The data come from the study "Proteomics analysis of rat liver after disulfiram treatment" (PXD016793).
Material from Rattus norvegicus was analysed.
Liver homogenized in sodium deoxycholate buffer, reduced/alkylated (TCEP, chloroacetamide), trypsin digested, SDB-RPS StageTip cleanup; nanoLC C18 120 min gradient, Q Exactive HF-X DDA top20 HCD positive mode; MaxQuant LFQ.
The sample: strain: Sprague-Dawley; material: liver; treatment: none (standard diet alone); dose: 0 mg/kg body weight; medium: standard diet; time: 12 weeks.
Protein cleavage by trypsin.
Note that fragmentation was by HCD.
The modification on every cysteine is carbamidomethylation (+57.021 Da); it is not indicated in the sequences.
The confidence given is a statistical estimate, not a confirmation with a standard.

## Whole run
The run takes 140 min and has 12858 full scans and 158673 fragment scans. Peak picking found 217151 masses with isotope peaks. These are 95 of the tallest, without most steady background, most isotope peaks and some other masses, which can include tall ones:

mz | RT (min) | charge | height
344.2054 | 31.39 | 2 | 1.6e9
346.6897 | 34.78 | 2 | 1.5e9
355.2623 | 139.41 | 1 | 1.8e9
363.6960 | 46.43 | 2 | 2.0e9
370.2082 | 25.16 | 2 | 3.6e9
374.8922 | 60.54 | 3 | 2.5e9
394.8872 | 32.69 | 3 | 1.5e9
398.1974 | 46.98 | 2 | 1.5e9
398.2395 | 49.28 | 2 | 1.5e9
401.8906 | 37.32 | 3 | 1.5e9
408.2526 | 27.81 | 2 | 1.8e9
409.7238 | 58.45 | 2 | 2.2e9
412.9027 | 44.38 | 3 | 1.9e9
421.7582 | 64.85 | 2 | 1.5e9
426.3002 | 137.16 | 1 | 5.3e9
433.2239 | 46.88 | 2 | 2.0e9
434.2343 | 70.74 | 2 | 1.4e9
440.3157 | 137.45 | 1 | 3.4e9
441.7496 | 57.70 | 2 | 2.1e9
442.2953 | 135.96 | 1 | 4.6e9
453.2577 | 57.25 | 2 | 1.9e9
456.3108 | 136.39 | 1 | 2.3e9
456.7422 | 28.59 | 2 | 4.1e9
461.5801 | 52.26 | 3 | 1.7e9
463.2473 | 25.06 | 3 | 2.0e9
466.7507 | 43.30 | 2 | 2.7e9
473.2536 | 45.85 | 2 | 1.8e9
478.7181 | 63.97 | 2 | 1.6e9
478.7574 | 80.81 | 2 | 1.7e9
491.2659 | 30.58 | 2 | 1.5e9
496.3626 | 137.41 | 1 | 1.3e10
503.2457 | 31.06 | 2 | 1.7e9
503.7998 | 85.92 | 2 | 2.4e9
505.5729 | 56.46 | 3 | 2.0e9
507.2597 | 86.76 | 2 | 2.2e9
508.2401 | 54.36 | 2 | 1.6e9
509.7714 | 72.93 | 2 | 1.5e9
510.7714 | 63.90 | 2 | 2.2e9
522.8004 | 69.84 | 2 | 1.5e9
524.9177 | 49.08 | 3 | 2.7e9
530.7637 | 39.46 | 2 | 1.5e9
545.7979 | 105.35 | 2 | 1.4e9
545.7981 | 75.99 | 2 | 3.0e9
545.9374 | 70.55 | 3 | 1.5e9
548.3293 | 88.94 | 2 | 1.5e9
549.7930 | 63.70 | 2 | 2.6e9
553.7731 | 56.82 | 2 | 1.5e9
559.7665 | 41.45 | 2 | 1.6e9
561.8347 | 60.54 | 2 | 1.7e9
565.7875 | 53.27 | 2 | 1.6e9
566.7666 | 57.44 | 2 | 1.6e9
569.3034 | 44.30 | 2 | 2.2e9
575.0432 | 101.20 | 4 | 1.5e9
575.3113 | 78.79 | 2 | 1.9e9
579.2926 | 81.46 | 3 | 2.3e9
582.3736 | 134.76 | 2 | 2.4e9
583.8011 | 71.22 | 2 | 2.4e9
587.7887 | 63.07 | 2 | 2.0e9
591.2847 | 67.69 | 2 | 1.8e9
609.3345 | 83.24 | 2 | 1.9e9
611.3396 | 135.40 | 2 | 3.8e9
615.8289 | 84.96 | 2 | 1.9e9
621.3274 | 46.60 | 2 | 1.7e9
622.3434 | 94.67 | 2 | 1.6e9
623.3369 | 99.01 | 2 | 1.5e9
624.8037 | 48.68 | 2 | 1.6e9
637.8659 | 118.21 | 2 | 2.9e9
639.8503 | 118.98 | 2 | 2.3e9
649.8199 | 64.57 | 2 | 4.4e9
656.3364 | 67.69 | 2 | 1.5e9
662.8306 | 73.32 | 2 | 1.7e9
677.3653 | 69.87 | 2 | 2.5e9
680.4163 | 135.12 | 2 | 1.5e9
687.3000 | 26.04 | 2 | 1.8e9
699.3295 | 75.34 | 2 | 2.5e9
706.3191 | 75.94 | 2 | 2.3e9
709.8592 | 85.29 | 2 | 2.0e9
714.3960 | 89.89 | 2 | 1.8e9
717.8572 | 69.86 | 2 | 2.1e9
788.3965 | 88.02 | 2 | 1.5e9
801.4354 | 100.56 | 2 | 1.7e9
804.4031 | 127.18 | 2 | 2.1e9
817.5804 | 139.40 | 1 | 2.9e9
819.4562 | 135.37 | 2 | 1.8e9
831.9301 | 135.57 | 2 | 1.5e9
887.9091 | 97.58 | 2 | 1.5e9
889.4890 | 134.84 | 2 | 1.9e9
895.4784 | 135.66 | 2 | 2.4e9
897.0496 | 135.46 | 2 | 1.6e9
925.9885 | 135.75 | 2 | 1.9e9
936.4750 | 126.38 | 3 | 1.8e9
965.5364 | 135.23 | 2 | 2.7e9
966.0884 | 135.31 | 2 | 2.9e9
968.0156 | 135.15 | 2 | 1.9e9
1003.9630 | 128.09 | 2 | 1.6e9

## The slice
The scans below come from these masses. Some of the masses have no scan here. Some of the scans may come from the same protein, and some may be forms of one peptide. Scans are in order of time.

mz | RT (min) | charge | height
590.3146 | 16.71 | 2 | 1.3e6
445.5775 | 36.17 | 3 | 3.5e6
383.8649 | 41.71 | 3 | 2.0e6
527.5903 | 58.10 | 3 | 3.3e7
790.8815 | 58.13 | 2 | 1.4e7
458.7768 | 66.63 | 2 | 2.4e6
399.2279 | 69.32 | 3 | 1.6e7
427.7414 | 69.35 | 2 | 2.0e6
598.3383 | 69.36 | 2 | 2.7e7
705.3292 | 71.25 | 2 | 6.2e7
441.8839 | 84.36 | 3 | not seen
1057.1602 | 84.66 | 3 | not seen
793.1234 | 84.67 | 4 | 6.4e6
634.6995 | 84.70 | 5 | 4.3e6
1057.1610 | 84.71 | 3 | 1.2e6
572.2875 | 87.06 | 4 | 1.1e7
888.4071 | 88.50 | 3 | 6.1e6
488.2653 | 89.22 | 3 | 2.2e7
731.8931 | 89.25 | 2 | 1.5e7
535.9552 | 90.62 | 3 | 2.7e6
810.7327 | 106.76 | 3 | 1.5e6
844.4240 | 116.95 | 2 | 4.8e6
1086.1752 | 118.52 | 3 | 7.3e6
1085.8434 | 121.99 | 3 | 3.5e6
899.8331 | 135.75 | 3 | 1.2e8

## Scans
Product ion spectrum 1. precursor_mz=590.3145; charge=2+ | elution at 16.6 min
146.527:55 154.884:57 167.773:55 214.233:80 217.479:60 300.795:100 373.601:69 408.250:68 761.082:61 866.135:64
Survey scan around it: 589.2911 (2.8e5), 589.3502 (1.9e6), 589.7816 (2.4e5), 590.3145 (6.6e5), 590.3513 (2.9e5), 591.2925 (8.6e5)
Fragment annotation: 408.250 = y3 +IYI
Matches:
1. NQQICKIYI	60%

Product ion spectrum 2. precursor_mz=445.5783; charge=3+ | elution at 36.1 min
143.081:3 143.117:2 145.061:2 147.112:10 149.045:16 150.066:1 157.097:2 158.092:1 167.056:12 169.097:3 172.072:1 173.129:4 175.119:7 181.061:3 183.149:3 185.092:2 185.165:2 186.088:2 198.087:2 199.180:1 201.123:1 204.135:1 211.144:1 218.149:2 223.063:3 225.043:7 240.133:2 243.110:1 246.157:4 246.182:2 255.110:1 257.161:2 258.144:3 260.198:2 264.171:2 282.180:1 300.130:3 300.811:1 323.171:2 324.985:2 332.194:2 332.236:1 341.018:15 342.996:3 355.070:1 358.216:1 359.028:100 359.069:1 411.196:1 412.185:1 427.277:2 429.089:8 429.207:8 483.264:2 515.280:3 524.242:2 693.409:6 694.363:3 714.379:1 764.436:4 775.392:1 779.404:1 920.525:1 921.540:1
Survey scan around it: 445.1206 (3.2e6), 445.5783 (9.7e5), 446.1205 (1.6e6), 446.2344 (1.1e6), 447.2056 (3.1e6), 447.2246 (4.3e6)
Fragment annotation: 147.112 = y1 +K, 483.264 = y4 +HAQ, 693.409 = y6 +PL, 764.436 = y7 +A, 920.525 = y9 +GV, 143.081 = b2 +AA, 257.161 = y2-H2O, 258.144 = y2-NH3
Matches:
1. AASGQGVAPLHAQK	90%

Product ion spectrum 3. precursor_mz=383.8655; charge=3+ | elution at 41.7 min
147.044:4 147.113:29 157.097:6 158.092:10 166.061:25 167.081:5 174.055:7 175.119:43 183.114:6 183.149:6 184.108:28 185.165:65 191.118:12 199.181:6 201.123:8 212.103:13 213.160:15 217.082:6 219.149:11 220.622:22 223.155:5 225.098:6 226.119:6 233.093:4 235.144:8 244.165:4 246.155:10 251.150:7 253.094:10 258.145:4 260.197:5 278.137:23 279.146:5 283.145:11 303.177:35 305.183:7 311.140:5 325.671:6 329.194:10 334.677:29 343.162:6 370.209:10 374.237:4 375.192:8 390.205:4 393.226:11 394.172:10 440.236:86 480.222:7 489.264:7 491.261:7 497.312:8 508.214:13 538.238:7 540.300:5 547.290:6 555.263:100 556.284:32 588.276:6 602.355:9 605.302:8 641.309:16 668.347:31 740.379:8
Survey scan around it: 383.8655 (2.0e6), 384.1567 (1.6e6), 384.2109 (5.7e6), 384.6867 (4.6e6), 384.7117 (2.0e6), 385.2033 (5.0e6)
Fragment annotation: 175.119 = y1 +R, 390.205 = y3 +NT, 641.309 = y5 +NH, 740.379 = y6 +V, 158.092 = y1-NH3, 491.261 = b4-H2O, 605.302 = b5-H2O, 235.144 = a2
Matches:
1. VYFVNHNTR	60%

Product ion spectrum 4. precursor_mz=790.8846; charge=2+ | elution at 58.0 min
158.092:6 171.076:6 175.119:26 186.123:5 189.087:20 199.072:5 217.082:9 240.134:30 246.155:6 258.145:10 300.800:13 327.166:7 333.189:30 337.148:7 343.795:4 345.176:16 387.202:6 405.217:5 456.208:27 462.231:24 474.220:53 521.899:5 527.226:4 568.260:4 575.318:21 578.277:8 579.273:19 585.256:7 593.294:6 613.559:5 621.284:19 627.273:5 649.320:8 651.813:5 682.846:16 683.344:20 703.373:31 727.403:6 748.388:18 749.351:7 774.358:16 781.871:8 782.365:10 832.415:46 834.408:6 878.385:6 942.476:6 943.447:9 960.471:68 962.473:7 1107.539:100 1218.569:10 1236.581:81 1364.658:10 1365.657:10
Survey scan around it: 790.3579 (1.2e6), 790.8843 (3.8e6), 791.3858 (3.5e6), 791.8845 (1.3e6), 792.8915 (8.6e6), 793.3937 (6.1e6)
Fragment annotation: 175.119 = y1 +R, 246.155 = y2 +A, 333.189 = y3 +S, 462.231 = y4 +E, 575.318 = y5 +L, 703.373 = y6 +Q, 832.415 = y7 +E, 960.471 = y8 +Q, 1107.539 = y9 +F, 1236.581 = y10 +E, 1364.658 = y11 +K, 682.846 = y11^2+, 217.082 = b2 +SE, 345.176 = b3 +K, 474.220 = b4 +E, 621.284 = b5 +F, 749.351 = b6 +Q, 878.385 = b7 +E, 158.092 = y1-NH3, 942.476 = y8-H2O, 943.447 = y8-NH3, 1218.569 = y10-H2O, 199.072 = b2-H2O, 327.166 = b3-H2O, 456.208 = b4-H2O, 189.087 = a2, 593.294 = a5, 781.871 = precursor-H2O^2+, 782.365 = precursor-NH3^2+, 240.134 = int EK-H2O, 258.145 = int EK, 683.344 = y11^2+ 13C, 1365.657 = y11 13C
Matches:
1. SEKEFQEQLESAR	99%

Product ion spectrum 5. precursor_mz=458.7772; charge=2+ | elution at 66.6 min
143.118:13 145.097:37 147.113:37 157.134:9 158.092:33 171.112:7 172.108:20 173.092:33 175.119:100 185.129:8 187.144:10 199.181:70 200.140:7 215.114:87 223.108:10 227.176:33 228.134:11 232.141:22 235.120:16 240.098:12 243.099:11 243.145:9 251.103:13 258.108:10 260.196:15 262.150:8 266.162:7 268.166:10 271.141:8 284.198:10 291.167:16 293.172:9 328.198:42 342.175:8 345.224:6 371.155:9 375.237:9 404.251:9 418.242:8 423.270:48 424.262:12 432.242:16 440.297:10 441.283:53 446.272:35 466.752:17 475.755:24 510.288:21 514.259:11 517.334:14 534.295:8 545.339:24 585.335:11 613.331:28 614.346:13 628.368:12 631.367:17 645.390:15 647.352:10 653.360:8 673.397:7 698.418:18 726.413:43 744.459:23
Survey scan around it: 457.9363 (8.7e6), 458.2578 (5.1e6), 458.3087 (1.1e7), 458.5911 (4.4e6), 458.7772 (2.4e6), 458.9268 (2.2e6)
Fragment annotation: 147.113 = y1 +K, 291.167 = y3 +SG, 404.251 = y4 +L, 517.334 = y5 +L, 645.390 = y6 +Q, 744.459 = y7 +V, 173.092 = b2 +TA, 628.368 = y6-NH3, 145.097 = a2
Matches:
1. TAVQLLSGK	99%
Another precursor seems to contribute: IDREVLHSYLK (3+), giving 260.196 = y2, 514.259 = b4, 613.331 = b5, 647.352 = y5, 726.413 = b6

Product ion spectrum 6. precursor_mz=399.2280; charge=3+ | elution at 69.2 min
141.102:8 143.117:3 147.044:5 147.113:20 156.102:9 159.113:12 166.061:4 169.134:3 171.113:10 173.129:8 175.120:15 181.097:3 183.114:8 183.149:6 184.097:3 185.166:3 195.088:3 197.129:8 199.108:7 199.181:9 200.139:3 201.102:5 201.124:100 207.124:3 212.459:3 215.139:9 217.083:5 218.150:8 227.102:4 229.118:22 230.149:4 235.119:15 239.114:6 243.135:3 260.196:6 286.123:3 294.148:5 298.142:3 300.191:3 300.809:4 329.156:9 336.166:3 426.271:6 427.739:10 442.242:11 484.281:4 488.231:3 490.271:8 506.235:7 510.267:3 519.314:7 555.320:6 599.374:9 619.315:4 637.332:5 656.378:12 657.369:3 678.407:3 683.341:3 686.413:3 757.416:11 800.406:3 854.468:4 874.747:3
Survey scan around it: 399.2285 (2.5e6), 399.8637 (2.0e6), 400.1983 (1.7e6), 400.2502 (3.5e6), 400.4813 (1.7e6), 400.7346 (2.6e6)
Fragment annotation: 147.113 = y1 +K, 218.150 = y2 +A, 519.314 = y5 +STI, 656.378 = y6 +H, 757.416 = y7 +T, 854.468 = y8 +P, 427.739 = y8^2+, 484.281 = y9^2+ +L, 229.118 = b2 +DL, 200.139 = y2-H2O, 201.124 = a2, 336.166 = int PTH, 637.332 = int PTHSTI
Matches:
1. DLLPTHSTIAK	99%

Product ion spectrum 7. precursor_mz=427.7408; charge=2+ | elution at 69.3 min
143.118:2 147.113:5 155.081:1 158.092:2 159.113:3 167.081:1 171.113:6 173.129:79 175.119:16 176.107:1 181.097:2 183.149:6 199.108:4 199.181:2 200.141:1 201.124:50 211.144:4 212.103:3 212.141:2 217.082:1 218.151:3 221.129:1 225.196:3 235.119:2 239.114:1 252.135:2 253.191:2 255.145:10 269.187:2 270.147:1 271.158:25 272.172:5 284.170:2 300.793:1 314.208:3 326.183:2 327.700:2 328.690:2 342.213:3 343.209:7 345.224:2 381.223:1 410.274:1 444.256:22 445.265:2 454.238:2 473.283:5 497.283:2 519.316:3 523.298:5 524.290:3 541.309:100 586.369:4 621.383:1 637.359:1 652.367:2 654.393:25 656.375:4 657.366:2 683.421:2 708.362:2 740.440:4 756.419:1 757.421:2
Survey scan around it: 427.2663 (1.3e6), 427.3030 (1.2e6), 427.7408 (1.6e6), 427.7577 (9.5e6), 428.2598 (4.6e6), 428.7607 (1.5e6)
Relative to scan 6, the neutral mass is about 341.20 Da lighter. The two peak together, so the shorter may have broken off the longer in the ion source. Shared peaks include scan 6's y1, y2, y5, y6 and y7.
Fragment annotation: 147.113 = y1 +K, 218.151 = y2 +A, 519.316 = y5 +STI, 656.375 = y6 +H, 328.690 = y6^2+, 757.421 = y7 +T, 199.108 = b2 +PT, 212.103 = b4^2+ +HS, 708.362 = b7 +TIA, 200.141 = y2-H2O, 201.124 = y2-NH3, 314.208 = y3-NH3, 181.097 = b2-H2O, 171.113 = a2
Matches:
1. PTHSTIAK	98%

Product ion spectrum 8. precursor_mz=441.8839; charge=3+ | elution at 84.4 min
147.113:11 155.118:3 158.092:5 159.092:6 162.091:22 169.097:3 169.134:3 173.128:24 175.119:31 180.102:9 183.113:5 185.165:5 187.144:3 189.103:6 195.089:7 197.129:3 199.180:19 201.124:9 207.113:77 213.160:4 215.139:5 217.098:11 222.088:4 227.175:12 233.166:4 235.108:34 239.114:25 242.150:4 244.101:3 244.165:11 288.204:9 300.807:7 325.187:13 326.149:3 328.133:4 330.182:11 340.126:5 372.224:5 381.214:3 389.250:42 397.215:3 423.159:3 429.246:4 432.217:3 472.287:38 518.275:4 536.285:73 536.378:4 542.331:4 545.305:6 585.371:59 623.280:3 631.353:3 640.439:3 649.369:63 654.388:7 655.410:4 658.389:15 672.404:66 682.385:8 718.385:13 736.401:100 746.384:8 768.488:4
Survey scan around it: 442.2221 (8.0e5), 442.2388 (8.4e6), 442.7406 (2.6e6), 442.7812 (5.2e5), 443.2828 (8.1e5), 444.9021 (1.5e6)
Fragment annotation: no ion series assigned
Matches: none found

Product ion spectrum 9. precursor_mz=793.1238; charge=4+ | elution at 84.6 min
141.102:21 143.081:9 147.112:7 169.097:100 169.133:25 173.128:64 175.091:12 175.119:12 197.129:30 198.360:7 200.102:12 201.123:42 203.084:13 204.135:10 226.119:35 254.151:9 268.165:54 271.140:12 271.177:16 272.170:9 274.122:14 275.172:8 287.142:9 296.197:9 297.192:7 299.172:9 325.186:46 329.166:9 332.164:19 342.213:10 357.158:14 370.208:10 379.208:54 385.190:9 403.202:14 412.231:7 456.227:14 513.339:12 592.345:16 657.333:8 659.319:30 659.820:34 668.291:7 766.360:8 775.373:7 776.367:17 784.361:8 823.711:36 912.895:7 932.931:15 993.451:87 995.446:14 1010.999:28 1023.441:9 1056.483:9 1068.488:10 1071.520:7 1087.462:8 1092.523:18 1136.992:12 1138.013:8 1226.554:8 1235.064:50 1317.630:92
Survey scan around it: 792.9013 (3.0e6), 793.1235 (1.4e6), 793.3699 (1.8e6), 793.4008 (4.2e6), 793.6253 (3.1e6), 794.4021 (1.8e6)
Fragment annotation: 147.112 = y1 +K, 204.135 = y2 +G, 275.172 = y3 +A, 412.231 = y4 +H, 271.140 = y5^2+ +E, 1071.520 = y9, 912.895 = y16^2+, 1087.462 = y19^2+ +EGY, 1136.992 = y20^2+ +V, 1235.064 = y22^2+ +PV, 823.711 = y22^3+, 201.123 = b2 +SI, 332.164 = b3 +M, 403.202 = b4 +A, 1226.554 = y22-NH3^2+, 385.190 = b4-H2O, 456.227 = b5-H2O, 173.128 = a2, 200.102 = int AAG, 254.151 = int GVP, 274.122 = int MAA, 296.197 = int VPV, 299.172 = int AAGV, 325.186 = int AGVP
Matches:
1. SIMAAAGVPVVEGYHGNDQSDECLKEHAGK	90%

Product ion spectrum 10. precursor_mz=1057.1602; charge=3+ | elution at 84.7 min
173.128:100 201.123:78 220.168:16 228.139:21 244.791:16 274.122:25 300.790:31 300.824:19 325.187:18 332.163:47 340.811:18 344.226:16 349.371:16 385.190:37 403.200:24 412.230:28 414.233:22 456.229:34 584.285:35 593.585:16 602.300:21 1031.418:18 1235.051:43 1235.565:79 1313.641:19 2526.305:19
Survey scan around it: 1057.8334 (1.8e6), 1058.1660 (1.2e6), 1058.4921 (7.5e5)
Same neutral mass as scan 9, in a different charge state and at about the same time. The peaks in common include that scan's b2, b3, b4, y4 and y22^2+.
Fragment annotation: 412.230 = y4, 1235.051 = y22^2+, 201.123 = b2 +SI, 332.163 = b3 +M, 403.200 = b4 +A, 602.300 = b7 +AAG, 385.190 = b4-H2O, 456.229 = b5-H2O, 584.285 = b7-H2O, 173.128 = a2, 274.122 = int CL, 325.187 = int AGVP
Matches:
1. SIMAAAGVPVVEGYHGNDQSDECLKEHAGK	60%

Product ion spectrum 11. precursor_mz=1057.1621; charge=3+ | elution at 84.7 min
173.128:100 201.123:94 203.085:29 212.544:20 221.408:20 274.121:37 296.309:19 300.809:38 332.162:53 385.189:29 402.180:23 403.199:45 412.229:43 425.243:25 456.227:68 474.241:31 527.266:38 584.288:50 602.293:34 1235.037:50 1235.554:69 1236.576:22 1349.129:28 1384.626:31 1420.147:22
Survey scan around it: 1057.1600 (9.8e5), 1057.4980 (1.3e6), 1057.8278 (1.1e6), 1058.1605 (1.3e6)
Same neutral mass as scan 9, at another charge and at about the same time. Recurring here: scan 9's b2, b3, b4 and y4.
Fragment annotation: 412.229 = y4, 201.123 = b2 +SI, 332.162 = b3 +M, 403.199 = b4 +A, 602.293 = b7 +AAG, 385.189 = b4-H2O, 456.227 = b5-H2O, 527.266 = b6-H2O, 584.288 = b7-H2O, 173.128 = a2, 203.085 = int MA, 274.121 = int CL
Matches:
1. SIMAAAGVPVVEGYHGNDQSDECLKEHAGK	60%

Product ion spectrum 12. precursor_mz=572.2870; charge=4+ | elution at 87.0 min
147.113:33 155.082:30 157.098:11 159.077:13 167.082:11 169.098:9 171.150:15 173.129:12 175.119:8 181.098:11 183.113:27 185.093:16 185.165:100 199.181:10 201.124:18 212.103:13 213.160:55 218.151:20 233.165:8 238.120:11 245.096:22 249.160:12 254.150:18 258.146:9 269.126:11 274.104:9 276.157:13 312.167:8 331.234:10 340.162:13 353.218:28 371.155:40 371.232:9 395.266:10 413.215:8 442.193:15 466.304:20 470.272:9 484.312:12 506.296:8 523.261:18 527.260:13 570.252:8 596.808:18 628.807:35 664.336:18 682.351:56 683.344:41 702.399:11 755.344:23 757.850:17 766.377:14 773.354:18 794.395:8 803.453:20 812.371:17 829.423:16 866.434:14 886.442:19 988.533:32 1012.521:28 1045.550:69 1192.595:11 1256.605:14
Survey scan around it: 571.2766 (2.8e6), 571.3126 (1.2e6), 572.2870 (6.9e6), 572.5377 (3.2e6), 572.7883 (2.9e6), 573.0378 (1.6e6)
Fragment annotation: no ion series assigned
Matches: unassigned
Part of the spectrum fits: HQGSLYSLFPDHSVK (3+), giving 147.113 = y1, 470.272 = y4, 523.261 = b5, 682.351 = y6, 773.354 = b7, 829.423 = y7, 886.442 = b8, 1192.595 = y10

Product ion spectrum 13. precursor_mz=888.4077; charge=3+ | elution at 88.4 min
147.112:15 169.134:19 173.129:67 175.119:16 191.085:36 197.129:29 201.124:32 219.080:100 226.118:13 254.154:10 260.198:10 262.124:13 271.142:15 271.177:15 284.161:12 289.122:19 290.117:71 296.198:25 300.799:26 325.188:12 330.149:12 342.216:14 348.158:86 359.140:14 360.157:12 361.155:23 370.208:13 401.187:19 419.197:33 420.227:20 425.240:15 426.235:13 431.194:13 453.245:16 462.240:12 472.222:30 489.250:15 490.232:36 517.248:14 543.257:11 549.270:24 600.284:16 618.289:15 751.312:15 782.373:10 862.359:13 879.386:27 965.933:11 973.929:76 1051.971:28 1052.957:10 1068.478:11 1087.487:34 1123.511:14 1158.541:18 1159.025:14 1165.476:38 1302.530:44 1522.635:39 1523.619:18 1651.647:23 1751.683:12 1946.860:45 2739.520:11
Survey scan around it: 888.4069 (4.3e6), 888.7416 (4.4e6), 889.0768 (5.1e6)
Fragment annotation: 147.112 = y1 +K, 260.198 = y2 +L, 420.227 = y3 +C, 549.270 = y4 +E, 879.386 = y7 +QSD, 1165.476 = y10 +GND, 1302.530 = y11 +H, 1522.635 = y13 +GY, 1651.647 = y14 +E, 1946.860 = y17 +PVV, 973.929 = y17^2+, 1051.971 = y19^2+ +GV, 1087.487 = y20^2+ +A, 1158.541 = y22^2+ +AA, 201.124 = b2 +SI, 348.158 = b3 +M[+15.9949], 419.197 = b4 +A, 490.232 = b5 +A, 618.289 = b7 +AG, 862.359 = y7-NH3, 431.194 = y7-H2O^2+, 284.161 = b3-CH4SO, 330.149 = b3-H2O, 401.187 = b4-H2O, 426.235 = b5-CH4SO, 472.222 = b5-H2O, 543.257 = b6-H2O, 600.284 = b7-H2O, 173.129 = a2, 462.240 = a5, 169.134 = int VP-CO, 191.085 = int M[+15.9949]A-CO, 197.129 = int VP, 219.080 = int M[+15.9949]A, 290.117 = int M[+15.9949]AA, 296.198 = int VPV, 325.188 = int AGVP, 361.155 = int M[+15.9949]AAA, 425.240 = int PVVE
Matches:
1. SIM[+15.9949]AAAGVPVVEGYHGNDQSDECLK	99%

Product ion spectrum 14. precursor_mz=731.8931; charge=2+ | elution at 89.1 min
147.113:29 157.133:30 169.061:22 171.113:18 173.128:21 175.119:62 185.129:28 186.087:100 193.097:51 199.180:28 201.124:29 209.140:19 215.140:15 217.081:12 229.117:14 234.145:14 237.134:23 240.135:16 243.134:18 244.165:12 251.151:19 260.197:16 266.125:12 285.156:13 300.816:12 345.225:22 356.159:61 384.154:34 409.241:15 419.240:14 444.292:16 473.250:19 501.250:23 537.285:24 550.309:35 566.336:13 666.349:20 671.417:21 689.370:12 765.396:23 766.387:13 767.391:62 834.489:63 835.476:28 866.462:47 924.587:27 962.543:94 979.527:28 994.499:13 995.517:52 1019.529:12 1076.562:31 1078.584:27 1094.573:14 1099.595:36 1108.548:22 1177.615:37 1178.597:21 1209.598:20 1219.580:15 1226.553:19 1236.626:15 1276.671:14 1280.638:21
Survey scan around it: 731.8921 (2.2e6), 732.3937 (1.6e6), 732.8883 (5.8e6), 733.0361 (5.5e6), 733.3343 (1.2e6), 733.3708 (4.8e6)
Fragment annotation: 175.119 = y1 +R, 345.225 = y3 +GL, 444.292 = y4 +V, 671.417 = y6 +NI, 834.489 = y7 +Y, 962.543 = y8 +Q, 1099.595 = y9 +H, 550.309 = y9^2+, 501.250 = b4, 473.250 = a4
Matches:
1. YSLHQYNIVGLR	99%

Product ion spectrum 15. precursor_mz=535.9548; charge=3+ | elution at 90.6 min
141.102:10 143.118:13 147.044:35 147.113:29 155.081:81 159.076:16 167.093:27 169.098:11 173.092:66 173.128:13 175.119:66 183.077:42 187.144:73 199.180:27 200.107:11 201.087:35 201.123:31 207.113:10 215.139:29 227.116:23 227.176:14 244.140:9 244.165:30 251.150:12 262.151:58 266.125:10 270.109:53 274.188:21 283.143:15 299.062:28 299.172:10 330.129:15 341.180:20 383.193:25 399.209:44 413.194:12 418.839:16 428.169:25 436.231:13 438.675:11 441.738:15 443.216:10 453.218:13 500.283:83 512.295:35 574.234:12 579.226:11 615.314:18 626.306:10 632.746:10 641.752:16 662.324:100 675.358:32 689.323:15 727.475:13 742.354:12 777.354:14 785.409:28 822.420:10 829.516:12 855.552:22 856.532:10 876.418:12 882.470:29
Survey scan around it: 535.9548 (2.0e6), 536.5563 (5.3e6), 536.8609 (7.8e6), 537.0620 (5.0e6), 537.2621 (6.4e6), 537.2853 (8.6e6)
Fragment annotation: 175.119 = y1 +R, 274.188 = y2 +V, 500.283 = y4 +PE, 615.314 = y5 +D, 785.409 = y7 +GI, 882.470 = y8 +P, 441.738 = y8^2+, 227.176 = b2 +II, 199.180 = a2
Matches:
1. IIEEAPAPGIDPEVR	99%

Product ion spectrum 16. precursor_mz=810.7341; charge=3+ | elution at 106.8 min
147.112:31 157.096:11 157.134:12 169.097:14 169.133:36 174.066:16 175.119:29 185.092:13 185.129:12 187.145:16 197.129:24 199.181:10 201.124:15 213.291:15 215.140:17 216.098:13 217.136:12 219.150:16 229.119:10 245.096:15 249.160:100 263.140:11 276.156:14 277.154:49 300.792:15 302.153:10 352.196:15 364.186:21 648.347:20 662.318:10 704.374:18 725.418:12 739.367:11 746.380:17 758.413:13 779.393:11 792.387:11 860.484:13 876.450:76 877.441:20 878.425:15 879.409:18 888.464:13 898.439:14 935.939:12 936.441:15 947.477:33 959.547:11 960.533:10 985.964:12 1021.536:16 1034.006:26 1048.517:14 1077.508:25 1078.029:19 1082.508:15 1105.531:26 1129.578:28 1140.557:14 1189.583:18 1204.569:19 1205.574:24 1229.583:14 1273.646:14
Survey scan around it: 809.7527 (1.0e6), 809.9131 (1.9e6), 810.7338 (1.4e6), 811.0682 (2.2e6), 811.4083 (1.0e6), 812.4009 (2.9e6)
Fragment annotation: 147.112 = y1 +K, 276.156 = y2 +E, 648.347 = y6, 779.393 = y7 +M, 876.450 = y8 +P, 947.477 = y9 +A, 935.939 = y19^2+, 1034.006 = y21^2+ +PV, 1077.508 = y22^2+ +S, 277.154 = b2 +YL, 364.186 = b3 +S, 249.160 = a2, 216.098 = int GGT, 936.441 = y19^2+ 13C
Matches:
1. YLSPVSAEGTQGGTIAPMTGTIEK with a sodium ion in place of a proton (+21.982 Da) (unlocalised)	40%

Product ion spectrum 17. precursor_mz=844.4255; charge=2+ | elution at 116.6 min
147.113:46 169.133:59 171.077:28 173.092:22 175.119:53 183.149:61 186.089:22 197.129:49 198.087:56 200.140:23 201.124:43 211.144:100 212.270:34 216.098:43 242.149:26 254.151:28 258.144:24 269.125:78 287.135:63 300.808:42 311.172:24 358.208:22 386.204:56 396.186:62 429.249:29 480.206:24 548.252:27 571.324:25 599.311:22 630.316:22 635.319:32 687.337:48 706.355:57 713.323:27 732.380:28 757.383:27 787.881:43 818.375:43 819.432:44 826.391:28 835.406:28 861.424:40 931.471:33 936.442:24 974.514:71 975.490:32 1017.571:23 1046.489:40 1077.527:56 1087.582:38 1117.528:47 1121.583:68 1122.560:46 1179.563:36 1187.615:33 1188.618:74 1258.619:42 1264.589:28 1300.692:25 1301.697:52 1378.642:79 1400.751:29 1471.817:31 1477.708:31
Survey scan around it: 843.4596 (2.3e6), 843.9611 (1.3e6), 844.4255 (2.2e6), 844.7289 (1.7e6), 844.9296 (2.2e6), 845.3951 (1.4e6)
Fragment annotation: 147.113 = y1 +K, 429.249 = y4 +GPQ, 630.316 = y6 +SN, 687.337 = y7 +G, 818.375 = y8 +M, 931.471 = y9 +L, 1046.489 = y10 +D, 1117.528 = y11 +A, 1264.589 = y12 +F, 1378.642 = y14 +GG, 1477.708 = y15 +V, 787.881 = y16^2+ +P, 211.144 = b2 +LP, 571.324 = b6, 757.383 = b8 +AD, 258.144 = y2-NH3, 183.149 = a2, 835.406 = precursor-H2O^2+, 254.151 = int PVG, 269.125 = int NGP, 311.172 = int PVGG
Matches:
1. LPVGGFADLMGSNGPQK	99%

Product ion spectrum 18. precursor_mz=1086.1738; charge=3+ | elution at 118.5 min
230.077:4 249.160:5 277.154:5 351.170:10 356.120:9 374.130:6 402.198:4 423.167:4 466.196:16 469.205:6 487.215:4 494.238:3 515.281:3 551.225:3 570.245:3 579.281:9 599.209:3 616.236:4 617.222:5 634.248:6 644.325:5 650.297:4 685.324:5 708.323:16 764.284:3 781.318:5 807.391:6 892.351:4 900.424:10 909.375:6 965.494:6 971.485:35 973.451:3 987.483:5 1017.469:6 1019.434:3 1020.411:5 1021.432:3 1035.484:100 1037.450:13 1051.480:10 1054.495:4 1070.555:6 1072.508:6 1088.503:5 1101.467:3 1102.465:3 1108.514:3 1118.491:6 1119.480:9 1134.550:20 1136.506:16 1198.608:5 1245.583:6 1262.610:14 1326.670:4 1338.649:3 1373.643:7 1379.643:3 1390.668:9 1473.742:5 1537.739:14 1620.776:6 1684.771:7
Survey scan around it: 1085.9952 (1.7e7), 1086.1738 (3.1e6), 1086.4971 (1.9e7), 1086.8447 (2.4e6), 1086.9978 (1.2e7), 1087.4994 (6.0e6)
Fragment annotation: 494.238 = y4, 900.424 = y8, 1088.503 = y10 +ST, 1338.649 = y12 +HL, 965.494 = y19^2+, 277.154 = b2 +IY, 249.160 = a2
Matches:
1. IYAEDPDNNFM[+15.9949]PGAGPLVHLSTPPPDMSTR with an M+1 precursor	45%
2. IYAEDPDN[+0.9840]NFM[+15.9949]PGAGPLVHLSTPPPDMSTR	5%
3. IYAEDPDNN[+0.9840]FM[+15.9949]PGAGPLVHLSTPPPDMSTR	5%
The 1 Da shift has two readings: isotope or deamidation.

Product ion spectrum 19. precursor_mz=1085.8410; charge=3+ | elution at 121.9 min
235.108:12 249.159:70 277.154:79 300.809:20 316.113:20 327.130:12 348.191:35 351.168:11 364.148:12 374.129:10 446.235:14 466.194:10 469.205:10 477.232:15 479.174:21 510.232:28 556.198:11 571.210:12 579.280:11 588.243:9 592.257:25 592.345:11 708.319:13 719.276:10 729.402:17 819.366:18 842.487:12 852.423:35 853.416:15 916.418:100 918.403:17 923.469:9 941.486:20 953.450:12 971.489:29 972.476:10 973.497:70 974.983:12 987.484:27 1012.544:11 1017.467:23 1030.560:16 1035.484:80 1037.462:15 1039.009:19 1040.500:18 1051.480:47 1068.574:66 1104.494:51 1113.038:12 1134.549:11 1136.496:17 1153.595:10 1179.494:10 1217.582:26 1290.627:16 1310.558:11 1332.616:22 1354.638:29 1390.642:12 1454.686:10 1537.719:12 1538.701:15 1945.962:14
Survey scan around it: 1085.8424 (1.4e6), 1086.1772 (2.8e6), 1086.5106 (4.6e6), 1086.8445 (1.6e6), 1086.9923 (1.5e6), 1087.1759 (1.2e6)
Fragment annotation: 510.232 = y4, 819.366 = y7 +PPD, 916.418 = y8 +P, 1017.467 = y9 +T, 1104.494 = y10 +S, 1217.582 = y11 +L, 1354.638 = y12 +H, 1945.962 = y19, 973.497 = y19^2+, 1039.009 = y20^2+ +M, 1332.616 = y25^2+, 277.154 = b2 +IY, 348.191 = b3 +A, 477.232 = b4 +E, 592.257 = b5 +D, 1179.494 = b10, 446.235 = y4-CH4SO, 1040.500 = y10-CH4SO, 852.423 = y16-NH3^2+, 941.486 = y19-CH4SO^2+, 249.159 = a2, 235.108 = int YA, 316.113 = int AED, 327.130 = int PDN, 364.148 = int YAE, 479.174 = int YAED, 588.243 = int PDNNF, 719.276 = int PDNNFM
Matches:
1. IYAEDPDNNFMPGAGPLVHLSTPPPDM[+15.9949]STR	90%

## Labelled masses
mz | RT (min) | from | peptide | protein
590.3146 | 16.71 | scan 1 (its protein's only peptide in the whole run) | NQQICKIYI (uncertain) | Atp6ap1l, if the peptide is right (rests on one peptide)
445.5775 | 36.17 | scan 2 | AASGQGVAPLHAQK | Treacher Collins Franceschetti syndrome 1, homolog (Predicted), isoform CRA_a (A6IXE0)
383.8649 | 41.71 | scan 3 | VYFVNHNTR (uncertain) | Itch, if the peptide is right
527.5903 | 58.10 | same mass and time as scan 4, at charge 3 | SEKEFQEQLESAR | Mccc1
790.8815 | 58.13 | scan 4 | SEKEFQEQLESAR | Mccc1
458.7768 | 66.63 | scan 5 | TAVQLLSGK | Treacher Collins Franceschetti syndrome 1, homolog (Predicted), isoform CRA_a (A6IXE0)
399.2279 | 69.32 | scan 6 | DLLPTHSTIAK | Mccc1
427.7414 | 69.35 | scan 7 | PTHSTIAK | Mccc1
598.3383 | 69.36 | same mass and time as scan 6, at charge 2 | DLLPTHSTIAK | Mccc1
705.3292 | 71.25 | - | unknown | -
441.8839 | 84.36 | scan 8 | unknown | -
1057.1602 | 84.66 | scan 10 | SIMAAAGVPVVEGYHGNDQSDECLKEHAGK (uncertain) | Mccc1, if the peptide is right
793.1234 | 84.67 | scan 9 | SIMAAAGVPVVEGYHGNDQSDECLKEHAGK | Mccc1
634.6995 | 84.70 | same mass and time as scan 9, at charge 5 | SIMAAAGVPVVEGYHGNDQSDECLKEHAGK | Mccc1
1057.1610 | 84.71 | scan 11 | SIMAAAGVPVVEGYHGNDQSDECLKEHAGK (uncertain) | Mccc1, if the peptide is right
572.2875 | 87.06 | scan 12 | unknown | -
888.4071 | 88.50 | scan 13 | SIM[+15.9949]AAAGVPVVEGYHGNDQSDECLK | Mccc1
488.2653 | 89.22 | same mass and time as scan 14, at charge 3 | YSLHQYNIVGLR | Mccc1
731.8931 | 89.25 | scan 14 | YSLHQYNIVGLR | Mccc1
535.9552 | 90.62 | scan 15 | IIEEAPAPGIDPEVR | Mccc1
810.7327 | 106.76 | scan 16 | YLSPVSAEGTQGGTIAPMTGTIEK and a sodium ion in place of a proton (+21.982 Da), position not fixed by the fragments (only a guess) | Mccc1, if the peptide is right
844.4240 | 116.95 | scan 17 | LPVGGFADLMGSNGPQK | Itch
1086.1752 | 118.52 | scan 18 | IYAEDPDNNFM[+15.9949]PGAGPLVHLSTPPPDMSTR with an M+1 precursor (only a guess) | Mccc1, if the peptide is right
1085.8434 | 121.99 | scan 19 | IYAEDPDNNFMPGAGPLVHLSTPPPDM[+15.9949]STR | Mccc1
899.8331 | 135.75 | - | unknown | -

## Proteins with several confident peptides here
- Scans 2 and 5: 2 peptides of Treacher Collins Franceschetti syndrome 1, homolog (Predicted), isoform CRA_a (Tcof1_predicted, A6IXE0). These scans cover residues 144-152 and 626-639 of its 1395 residues.
- Scans 4, 6, 7, 9, 13, 14, 15 and 19: 8 peptides of Methylcrotonoyl-CoA carboxylase subunit alpha, mitochondrial (Mccc1, Q5I0C3). These scans cover residues 164-193, 216-228, 281-295, 382-411, 449-460 and 491-501 of its 715 residues. Scans 10, 11, 16 and 18 may belong here too.